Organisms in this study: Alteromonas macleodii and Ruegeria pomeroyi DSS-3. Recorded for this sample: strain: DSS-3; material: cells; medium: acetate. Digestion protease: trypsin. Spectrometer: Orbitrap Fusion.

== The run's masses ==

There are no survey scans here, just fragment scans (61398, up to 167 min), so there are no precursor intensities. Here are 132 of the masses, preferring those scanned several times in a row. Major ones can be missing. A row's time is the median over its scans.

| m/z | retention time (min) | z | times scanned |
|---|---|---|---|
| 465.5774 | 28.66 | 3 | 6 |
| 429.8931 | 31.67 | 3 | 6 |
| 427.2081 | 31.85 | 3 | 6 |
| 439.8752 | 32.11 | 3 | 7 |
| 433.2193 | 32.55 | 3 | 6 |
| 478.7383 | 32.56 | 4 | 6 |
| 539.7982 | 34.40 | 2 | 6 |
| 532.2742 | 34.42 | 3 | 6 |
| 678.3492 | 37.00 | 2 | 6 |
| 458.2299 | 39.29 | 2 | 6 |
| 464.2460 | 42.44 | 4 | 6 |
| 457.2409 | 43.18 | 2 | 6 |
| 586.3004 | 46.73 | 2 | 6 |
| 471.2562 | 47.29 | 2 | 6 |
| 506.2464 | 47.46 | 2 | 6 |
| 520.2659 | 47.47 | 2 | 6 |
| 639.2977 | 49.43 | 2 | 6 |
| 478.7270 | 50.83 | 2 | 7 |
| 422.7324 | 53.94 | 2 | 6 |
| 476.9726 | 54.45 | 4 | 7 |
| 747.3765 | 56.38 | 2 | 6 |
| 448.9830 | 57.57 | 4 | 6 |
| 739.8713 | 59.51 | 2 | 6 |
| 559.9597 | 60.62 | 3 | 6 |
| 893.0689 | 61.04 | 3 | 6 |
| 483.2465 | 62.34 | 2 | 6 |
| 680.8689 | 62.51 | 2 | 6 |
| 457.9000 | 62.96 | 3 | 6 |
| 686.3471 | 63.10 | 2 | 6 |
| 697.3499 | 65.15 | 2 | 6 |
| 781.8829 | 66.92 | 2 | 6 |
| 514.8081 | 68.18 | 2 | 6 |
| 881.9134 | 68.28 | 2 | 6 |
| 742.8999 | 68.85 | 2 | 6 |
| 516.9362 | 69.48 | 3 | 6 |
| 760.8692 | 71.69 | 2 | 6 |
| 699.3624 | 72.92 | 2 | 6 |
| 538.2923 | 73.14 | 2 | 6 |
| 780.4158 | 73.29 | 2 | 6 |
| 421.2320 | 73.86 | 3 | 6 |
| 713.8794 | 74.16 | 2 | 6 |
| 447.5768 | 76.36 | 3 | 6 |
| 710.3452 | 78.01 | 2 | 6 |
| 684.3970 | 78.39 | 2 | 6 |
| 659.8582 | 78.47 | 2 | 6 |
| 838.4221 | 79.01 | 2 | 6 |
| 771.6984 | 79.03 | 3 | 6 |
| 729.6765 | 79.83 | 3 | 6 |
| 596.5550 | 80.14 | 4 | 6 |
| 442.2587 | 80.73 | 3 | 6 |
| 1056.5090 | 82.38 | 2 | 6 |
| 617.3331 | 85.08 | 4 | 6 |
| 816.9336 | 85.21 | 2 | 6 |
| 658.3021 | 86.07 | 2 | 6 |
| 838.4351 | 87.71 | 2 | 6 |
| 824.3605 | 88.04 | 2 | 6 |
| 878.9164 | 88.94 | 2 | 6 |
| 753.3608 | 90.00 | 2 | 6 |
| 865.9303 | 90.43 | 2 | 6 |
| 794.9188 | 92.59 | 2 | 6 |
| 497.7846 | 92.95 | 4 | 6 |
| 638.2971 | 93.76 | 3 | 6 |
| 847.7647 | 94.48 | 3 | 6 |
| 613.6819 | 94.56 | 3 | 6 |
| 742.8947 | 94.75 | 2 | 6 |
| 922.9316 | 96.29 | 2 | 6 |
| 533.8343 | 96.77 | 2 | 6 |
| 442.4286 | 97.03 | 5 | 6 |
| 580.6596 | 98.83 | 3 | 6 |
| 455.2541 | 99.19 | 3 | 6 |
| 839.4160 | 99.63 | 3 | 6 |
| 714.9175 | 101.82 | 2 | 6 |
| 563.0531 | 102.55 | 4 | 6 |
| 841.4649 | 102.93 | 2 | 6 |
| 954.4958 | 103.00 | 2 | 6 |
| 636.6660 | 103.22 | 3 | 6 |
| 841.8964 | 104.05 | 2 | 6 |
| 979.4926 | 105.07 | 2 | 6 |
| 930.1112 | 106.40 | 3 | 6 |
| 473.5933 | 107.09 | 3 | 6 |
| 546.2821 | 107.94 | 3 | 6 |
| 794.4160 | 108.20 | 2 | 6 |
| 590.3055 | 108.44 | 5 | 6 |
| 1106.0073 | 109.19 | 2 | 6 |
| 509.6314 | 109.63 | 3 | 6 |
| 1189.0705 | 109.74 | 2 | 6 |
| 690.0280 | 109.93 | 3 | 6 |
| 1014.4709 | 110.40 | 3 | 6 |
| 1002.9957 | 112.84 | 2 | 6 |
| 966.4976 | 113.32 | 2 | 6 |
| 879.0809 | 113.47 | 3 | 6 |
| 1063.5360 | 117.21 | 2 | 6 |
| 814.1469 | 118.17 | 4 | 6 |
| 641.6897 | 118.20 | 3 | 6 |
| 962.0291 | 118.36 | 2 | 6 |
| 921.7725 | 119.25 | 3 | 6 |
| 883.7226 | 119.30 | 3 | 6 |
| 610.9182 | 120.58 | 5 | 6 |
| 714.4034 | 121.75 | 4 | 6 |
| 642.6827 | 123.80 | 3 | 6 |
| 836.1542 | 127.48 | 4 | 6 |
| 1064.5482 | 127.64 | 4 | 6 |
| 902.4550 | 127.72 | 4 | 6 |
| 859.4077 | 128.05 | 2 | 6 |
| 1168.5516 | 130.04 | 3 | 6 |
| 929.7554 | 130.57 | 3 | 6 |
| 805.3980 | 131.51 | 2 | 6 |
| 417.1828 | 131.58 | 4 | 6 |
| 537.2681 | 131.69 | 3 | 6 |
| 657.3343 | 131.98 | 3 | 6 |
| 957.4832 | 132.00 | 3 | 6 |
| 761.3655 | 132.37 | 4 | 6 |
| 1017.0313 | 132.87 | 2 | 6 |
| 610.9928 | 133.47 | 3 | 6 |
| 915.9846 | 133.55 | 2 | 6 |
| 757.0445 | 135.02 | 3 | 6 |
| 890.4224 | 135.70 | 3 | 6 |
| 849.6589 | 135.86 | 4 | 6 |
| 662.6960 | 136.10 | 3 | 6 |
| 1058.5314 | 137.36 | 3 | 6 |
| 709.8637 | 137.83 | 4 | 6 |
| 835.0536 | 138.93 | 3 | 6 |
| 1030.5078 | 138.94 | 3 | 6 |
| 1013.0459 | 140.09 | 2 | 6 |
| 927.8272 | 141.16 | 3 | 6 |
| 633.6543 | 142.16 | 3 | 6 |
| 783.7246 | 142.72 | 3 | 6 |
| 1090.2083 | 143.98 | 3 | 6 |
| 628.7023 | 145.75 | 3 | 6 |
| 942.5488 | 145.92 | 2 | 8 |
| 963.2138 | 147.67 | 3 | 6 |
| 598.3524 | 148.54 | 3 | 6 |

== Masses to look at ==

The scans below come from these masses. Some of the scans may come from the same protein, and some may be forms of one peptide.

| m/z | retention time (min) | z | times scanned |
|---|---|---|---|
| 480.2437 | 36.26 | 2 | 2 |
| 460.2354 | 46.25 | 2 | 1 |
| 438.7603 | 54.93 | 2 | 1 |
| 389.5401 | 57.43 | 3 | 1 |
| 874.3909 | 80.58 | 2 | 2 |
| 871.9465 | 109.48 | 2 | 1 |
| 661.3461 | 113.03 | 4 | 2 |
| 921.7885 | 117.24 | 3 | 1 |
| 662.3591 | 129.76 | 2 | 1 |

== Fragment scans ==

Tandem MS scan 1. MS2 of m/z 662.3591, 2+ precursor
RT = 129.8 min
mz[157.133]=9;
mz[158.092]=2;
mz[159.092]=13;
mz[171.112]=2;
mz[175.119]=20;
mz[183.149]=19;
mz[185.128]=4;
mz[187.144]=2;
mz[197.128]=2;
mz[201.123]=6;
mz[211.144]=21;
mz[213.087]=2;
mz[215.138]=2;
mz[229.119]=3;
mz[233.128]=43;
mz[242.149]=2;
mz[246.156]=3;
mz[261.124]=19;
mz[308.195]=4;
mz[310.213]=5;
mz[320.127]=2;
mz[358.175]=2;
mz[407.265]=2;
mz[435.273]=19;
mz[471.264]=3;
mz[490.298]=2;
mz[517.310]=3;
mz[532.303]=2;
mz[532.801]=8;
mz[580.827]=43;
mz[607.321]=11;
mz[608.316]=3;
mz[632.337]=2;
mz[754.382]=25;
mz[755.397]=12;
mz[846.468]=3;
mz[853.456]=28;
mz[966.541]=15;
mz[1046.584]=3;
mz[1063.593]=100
Ion assignments:
  175.119 y1 +R
  435.273 y3 +FL
  607.321 y5 +GD
  754.382 y6 +F
  853.456 y7 +V
  966.541 y8 +L
  1063.593 y9 +P
  532.303 y9(2+)
  580.827 y10(2+) +P
  261.124 b2 +YP
  358.175 b3 +P
  471.264 b4 +L
  158.092 y1-NH3
  233.128 a2
  183.149 internal PL-CO
  211.144 internal PL
  308.195 internal PPL
  310.213 internal PLV
  320.127 internal FGD
  407.265 internal PPLV
Possible sequences:
#1 YPPLVFGDFLR (prob. 0.99)
Protein: 2-oxoglutarate-dependent ethylene/succinate-forming enzyme (SPO2669, Q5LQ27)

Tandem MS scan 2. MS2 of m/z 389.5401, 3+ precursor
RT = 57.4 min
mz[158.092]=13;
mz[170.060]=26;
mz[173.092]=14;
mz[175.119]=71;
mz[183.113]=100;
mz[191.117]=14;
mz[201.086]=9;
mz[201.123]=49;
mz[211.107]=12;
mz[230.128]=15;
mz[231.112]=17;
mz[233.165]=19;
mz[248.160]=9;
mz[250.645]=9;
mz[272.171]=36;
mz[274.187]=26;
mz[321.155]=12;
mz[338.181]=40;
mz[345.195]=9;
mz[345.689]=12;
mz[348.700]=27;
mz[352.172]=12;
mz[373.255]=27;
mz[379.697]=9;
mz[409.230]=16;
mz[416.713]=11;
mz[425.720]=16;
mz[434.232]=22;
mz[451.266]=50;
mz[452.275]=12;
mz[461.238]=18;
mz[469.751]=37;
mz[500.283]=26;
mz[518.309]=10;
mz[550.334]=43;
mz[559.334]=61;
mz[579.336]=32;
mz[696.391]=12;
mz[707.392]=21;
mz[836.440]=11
Ion assignments:
  175.119 y1 +R
  274.187 y2 +V
  373.255 y3 +V
  559.334 y4 +W
  696.391 y5 +H
  348.700 y5(2+)
  434.232 y7(2+) +GN
  469.751 y8(2+) +A
  158.092 y1-NH3
  425.720 y7-NH3(2+)
  461.238 y8-NH3(2+)
  211.107 b2-H2O
  201.123 a2
Possible sequences:
#1 EVAGNHWVVR (prob. 0.99)
Protein: ABC transporter, permease protein (SPO0433, Q5LWA9)

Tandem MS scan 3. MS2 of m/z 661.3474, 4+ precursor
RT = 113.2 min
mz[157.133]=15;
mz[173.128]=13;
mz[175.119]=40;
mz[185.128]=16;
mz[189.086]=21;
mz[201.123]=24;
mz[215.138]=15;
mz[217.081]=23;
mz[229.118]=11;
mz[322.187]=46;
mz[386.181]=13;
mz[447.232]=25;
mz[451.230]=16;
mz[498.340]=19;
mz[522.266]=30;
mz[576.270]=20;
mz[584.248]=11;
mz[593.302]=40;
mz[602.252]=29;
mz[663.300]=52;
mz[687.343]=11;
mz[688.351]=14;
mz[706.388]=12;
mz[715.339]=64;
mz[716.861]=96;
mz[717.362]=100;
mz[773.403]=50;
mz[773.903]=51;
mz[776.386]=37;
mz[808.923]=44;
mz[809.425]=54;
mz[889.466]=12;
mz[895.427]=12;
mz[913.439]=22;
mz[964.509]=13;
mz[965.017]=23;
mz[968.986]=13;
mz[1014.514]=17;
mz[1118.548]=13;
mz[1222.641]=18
Ion assignments:
  175.119 y1 +R
  322.187 y2 +F
  451.230 y3 +E
  522.266 y4 +A
  593.302 y5 +A
  706.388 y6 +I
  1118.548 y10
  688.351 y12(2+) +TR
  716.861 y13(2+) +G
  773.403 y14(2+) +L
  808.923 y15(2+) +A
  964.509 y18(2+) +PTI
  809.425 y22(3+)
  217.081 b2 +SE
  602.252 b5 +FTH
  715.339 b6 +I
  913.439 b8 +PT
  968.986 b18(2+)
  576.270 y5-NH3
  584.248 b5-H2O
  895.427 b8-H2O
  189.086 a2
  687.343 a6
  157.133 internal IA-CO
  185.128 internal IA
  215.138 internal TI
  386.181 internal FTH
  717.362 y13(2+) isotope
  773.903 y14(2+) isotope
  965.017 y18(2+) isotope
Possible sequences:
#1 SEFTHIPTIALGTRPDAEIAAEFR (prob. 0.99)
Protein: 2-oxoglutarate-dependent ethylene/succinate-forming enzyme (SPO2669, Q5LQ27)

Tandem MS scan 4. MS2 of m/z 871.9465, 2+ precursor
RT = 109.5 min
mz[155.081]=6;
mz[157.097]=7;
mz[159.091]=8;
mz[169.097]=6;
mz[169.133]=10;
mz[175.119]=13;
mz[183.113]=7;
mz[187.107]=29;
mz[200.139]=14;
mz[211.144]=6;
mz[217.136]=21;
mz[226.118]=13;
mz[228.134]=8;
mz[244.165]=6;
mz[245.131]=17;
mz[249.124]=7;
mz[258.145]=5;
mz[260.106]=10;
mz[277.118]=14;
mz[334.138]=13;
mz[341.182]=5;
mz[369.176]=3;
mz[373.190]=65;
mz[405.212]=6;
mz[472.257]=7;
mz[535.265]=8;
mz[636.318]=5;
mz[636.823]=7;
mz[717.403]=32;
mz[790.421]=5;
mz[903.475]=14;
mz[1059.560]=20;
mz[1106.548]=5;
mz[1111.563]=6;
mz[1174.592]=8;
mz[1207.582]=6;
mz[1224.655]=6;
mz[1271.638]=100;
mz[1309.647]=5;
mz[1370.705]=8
Ion assignments:
  175.119 y1 +R
  717.403 y7
  903.475 y9 +AD
  1059.560 y11 +GV
  1174.592 y12 +D
  1271.638 y13 +P
  636.318 y13(2+)
  1370.705 y14 +V
  245.131 b2 +LM
  373.190 b3 +Q
  472.257 b4 +V
  217.136 a2
  155.081 internal GP
  157.097 internal GV
  200.139 internal QV-CO
  228.134 internal QV
  260.106 internal MQ
  369.176 internal VPDG
  636.823 y13(2+) isotope
Possible sequences:
#1 LMQVPDGVADGFALGPR (prob. 0.99)
Protein: ABC transporter, permease protein (SPO0433, Q5LWA9)

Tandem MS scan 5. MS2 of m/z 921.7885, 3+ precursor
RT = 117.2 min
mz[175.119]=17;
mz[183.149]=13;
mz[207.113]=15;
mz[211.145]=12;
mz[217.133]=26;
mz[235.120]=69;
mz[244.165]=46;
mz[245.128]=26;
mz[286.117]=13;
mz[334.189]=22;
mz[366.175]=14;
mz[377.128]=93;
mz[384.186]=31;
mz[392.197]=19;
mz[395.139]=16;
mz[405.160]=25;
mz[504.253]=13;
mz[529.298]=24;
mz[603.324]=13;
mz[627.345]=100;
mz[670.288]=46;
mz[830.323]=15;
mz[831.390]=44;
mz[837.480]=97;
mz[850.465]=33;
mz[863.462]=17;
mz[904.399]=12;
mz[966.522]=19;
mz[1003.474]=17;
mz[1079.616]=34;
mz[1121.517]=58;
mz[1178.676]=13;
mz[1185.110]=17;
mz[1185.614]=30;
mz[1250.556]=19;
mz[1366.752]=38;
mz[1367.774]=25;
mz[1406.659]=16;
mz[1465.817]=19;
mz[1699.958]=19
Ion assignments:
  244.165 y2 +PK
  627.345 y7
  837.480 y9 +PL
  966.522 y10 +E
  1079.616 y11 +I
  1178.676 y12 +V
  1366.752 y14 +ST
  1465.817 y15 +V
  1699.958 y17 +PH
  850.465 y17(2+)
  1185.110 y22(2+)
  395.139 b3 +FSC(cam)
  377.128 b3-H2O
  207.113 a2
  183.149 internal PL-CO
  211.145 internal PL
  217.133 internal PF-CO
  235.120 internal PH
  245.128 internal PF
  334.189 internal PHV
  384.186 internal PGTGA
  392.197 internal PFF
  405.160 internal C(cam)PF
  670.288 internal PFFYD
  1185.614 y22(2+) isotope
Possible sequences:
#1 FSC(cam)PFFYDPHVSTVIEPLPGTGAPK (prob. 0.90)
Protein: 2-oxoglutarate-dependent ethylene/succinate-forming enzyme (SPO2669, Q5LQ27)

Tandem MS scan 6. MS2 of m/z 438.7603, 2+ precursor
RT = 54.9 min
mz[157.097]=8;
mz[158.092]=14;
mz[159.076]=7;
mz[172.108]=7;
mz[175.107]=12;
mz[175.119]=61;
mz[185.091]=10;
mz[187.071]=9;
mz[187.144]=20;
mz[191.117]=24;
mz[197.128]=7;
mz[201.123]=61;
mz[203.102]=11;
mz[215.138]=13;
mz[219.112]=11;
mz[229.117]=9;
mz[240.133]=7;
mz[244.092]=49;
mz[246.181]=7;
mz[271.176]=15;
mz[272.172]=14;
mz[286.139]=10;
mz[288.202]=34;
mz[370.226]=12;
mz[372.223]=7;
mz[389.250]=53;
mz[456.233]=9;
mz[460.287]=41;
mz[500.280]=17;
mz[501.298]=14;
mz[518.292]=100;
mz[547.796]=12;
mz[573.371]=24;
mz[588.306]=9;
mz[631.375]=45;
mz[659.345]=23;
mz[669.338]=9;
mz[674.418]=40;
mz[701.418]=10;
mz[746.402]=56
Ion assignments:
  175.119 y1 +R
  288.202 y2 +L
  389.250 y3 +T
  460.287 y4 +A
  573.371 y5 +I
  674.418 y6 +T
  203.102 b2 +TT
  158.092 y1-NH3
  271.176 y2-NH3
  372.223 y3-NH3
  185.091 b2-H2O
  286.139 b3-H2O
  175.107 a2
Possible sequences:
#1 TTTIATLR (prob. 0.99)
Protein: ABC transporter, permease protein (SPO0433, Q5LWA9)
Likely also present: GADIETLR, 2+, precursor 437.73. Ions: b3 244.092, y4 518.292, y5 631.375, y6 746.402

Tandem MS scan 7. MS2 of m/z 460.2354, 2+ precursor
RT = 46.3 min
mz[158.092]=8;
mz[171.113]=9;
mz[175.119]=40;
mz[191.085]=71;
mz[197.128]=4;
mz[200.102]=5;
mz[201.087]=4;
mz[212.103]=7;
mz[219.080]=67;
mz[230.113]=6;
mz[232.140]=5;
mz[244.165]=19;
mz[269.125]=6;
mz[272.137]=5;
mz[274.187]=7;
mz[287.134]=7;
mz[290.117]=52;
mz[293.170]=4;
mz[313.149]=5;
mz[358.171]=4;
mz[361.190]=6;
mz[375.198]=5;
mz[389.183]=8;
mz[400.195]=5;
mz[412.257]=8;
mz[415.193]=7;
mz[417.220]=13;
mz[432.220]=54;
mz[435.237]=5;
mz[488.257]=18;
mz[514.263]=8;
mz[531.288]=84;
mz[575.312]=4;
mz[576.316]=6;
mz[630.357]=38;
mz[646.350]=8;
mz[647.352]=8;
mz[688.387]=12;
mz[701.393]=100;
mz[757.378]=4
Ion assignments:
  175.119 y1 +R
  375.198 y3 +AE
  432.220 y4 +G
  531.288 y5 +V
  630.357 y6 +V
  701.393 y7 +A
  219.080 b2 +SM
  290.117 b3 +A
  389.183 b4 +V
  488.257 b5 +V
  158.092 y1-NH3
  287.134 y2-NH3
  358.171 y3-NH3
  415.193 y4-NH3
  514.263 y5-NH3
  191.085 a2
  361.190 a4
  171.113 internal AV
  201.087 internal AE
Possible sequences:
#1 SMAVVGAER (prob. 0.99)
Protein: ABC transporter, permease protein (SPO0433, Q5LWA9)

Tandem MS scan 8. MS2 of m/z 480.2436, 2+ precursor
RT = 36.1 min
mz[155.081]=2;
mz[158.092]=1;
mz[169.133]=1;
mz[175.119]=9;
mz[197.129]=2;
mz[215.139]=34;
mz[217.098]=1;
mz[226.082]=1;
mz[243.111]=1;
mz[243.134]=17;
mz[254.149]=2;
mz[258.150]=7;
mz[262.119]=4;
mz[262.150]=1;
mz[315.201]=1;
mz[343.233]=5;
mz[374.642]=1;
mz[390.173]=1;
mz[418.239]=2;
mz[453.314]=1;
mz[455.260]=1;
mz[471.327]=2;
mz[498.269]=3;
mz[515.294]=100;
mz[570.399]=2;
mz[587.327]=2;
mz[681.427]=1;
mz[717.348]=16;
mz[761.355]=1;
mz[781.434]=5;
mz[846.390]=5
Ion assignments:
  175.119 y1 +R
  262.150 y2 +S
  418.239 y4 +GV
  515.294 y5 +P
  258.150 y5(2+)
  717.348 y7 +SD
  846.390 y8 +E
  243.134 b2 +LE
  158.092 y1-NH3
  498.269 y5-NH3
  215.139 a2
  155.081 internal PG
  254.149 internal PGV
Possible sequences:
#1 LESDPGVSR (prob. 0.99)
Protein: ABC transporter, permease protein (SPO0433, Q5LWA9)

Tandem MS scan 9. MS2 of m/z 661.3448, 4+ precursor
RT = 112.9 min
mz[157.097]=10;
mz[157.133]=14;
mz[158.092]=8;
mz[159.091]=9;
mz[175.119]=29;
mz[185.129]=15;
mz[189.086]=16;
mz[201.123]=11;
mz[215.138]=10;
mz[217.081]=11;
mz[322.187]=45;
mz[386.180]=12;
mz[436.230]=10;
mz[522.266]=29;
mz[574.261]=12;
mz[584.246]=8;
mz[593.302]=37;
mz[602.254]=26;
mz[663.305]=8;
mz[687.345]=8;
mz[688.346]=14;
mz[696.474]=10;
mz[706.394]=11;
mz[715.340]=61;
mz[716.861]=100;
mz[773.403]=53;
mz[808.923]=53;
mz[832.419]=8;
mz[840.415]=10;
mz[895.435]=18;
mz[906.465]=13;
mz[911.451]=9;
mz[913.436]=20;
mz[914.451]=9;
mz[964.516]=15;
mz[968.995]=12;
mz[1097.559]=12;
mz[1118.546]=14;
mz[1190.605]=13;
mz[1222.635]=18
The same precursor as scan 3 and at about the same time. The peaks in common include that scan's y4, y5, y10, y12(2+), y13(2+), y14(2+), y15(2+) and y18(2+).
Ion assignments:
  175.119 y1 +R
  322.187 y2 +F
  522.266 y4 +AE
  593.302 y5 +A
  906.465 y8 +AEI
  1118.546 y10 +PD
  688.346 y12(2+) +TR
  716.861 y13(2+) +G
  773.403 y14(2+) +L
  808.923 y15(2+) +A
  964.516 y18(2+) +PTI
  217.081 b2 +SE
  602.254 b5 +FTH
  715.340 b6 +I
  913.436 b8 +PT
  1097.559 b10 +IA
  968.995 b18(2+)
  158.092 y1-NH3
  584.246 b5-H2O
  895.435 b8-H2O
  189.086 a2
  574.261 a5
  687.345 a6
  157.133 internal IA-CO
  185.129 internal IA
  215.138 internal TI
  386.180 internal FTH
Possible sequences:
#1 SEFTHIPTIALGTRPDAEIAAEFR (prob. 0.99)
Protein: 2-oxoglutarate-dependent ethylene/succinate-forming enzyme (SPO2669, Q5LQ27)

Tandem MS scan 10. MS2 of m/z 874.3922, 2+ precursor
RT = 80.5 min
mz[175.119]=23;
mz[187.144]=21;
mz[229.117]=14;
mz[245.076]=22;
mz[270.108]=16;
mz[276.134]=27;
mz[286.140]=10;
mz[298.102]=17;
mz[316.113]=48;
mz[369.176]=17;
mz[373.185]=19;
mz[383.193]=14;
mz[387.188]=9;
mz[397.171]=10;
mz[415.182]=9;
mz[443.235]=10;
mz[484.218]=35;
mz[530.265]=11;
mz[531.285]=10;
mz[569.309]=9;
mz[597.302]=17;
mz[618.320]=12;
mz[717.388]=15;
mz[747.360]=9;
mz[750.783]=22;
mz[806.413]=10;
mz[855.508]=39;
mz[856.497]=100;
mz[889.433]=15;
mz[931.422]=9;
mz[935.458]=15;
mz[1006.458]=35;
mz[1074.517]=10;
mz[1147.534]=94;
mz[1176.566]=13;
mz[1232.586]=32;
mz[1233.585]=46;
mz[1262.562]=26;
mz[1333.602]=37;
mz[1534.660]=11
Ion assignments:
  175.119 y1 +R
  443.235 y4 +GPN
  530.265 y5 +S
  806.413 y7 +YL
  935.458 y8 +E
  1147.534 y10 +PD
  1262.562 y11 +D
  1333.602 y12 +A
  245.076 b2 +ED
  316.113 b3 +A
  415.182 b4 +V
  298.102 b3-H2O
  397.171 b4-H2O
  387.188 a4
  286.140 internal DAV
  383.193 internal VADP
Possible sequences:
#1 EDAVADPDEYLSGPNR (prob. 0.99)
Protein: 2-oxoglutarate-dependent ethylene/succinate-forming enzyme (SPO2669, Q5LQ27)
Likely also present: LDATLGTNAGDVGGTLDR, 2+, precursor 873.44. Ions: b2 229.117, y6 618.320, y7 717.388, y9 889.433, y11 1074.517, y13 1232.586

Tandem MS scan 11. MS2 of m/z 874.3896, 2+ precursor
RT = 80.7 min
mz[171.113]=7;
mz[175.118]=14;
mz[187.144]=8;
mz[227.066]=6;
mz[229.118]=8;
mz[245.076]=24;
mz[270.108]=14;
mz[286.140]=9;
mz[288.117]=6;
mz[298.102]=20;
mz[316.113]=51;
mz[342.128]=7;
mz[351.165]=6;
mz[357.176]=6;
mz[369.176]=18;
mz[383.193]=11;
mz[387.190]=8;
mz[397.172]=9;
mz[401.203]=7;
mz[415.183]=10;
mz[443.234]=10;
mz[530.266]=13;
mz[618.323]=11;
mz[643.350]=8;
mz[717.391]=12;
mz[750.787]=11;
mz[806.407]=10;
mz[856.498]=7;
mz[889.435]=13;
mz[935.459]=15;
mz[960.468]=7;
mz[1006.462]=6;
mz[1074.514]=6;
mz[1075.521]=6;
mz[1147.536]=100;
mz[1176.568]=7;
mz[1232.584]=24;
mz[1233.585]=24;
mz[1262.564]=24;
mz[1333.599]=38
Same precursor as scan 10 and at about the same time. Shared peaks include scan 10's y1, y4, y5, y7, y8, y10, y11 and y12.
Ion assignments:
  175.118 y1 +R
  443.234 y4 +GPN
  530.266 y5 +S
  643.350 y6 +L
  806.407 y7 +Y
  935.459 y8 +E
  1147.536 y10 +PD
  1262.564 y11 +D
  1333.599 y12 +A
  245.076 b2 +ED
  316.113 b3 +A
  415.183 b4 +V
  227.066 b2-H2O
  298.102 b3-H2O
  397.172 b4-H2O
  288.117 a3
  387.190 a4
  171.113 internal AV
  286.140 internal DAV
  342.128 internal PDE
  357.176 internal DAVA
  383.193 internal VADP
Possible sequences:
#1 EDAVADPDEYLSGPNR (prob. 0.99)
Protein: 2-oxoglutarate-dependent ethylene/succinate-forming enzyme (SPO2669, Q5LQ27)
Likely also present: LDATLGTNAGDVGGTLDR, 2+, precursor 873.44. Ions: b2 229.118, b4 401.203, y6 618.323, y7 717.391, y9 889.435, y10 960.468, y11 1074.514, y13 1232.584

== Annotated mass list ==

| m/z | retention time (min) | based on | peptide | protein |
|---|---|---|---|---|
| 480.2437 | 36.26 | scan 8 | LESDPGVSR | ABC transporter, permease protein (Q5LWA9) |
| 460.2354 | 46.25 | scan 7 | SMAVVGAER | ABC transporter, permease protein (Q5LWA9) |
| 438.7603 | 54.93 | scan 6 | TTTIATLR | ABC transporter, permease protein (Q5LWA9) |
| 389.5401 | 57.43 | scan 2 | EVAGNHWVVR | ABC transporter, permease protein (Q5LWA9) |
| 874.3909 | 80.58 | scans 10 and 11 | EDAVADPDEYLSGPNR | 2-oxoglutarate-dependent ethylene/succinate-forming enzyme (Q5LQ27) |
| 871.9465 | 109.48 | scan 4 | LMQVPDGVADGFALGPR | ABC transporter, permease protein (Q5LWA9) |
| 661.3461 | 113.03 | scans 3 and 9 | SEFTHIPTIALGTRPDAEIAAEFR | 2-oxoglutarate-dependent ethylene/succinate-forming enzyme (Q5LQ27) |
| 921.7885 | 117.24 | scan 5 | FSC(cam)PFFYDPHVSTVIEPLPGTGAPK | 2-oxoglutarate-dependent ethylene/succinate-forming enzyme (Q5LQ27) |
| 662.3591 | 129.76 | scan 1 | YPPLVFGDFLR | 2-oxoglutarate-dependent ethylene/succinate-forming enzyme (Q5LQ27) |

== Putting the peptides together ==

- Scans 1, 3, 5, 9, 10 and 11: 4 peptides of 2-oxoglutarate-dependent ethylene/succinate-forming enzyme (SPO2669, Q5LQ27). These scans cover residues 2-25, 106-121 and 262-297 of its 317 residues.
- Scans 2, 4, 6, 7 and 8: 5 peptides of ABC transporter, permease protein (SPO0433, Q5LWA9). These scans cover residues 93-101, 171-187, 287-294, 533-541 and 562-571 of its 838 residues.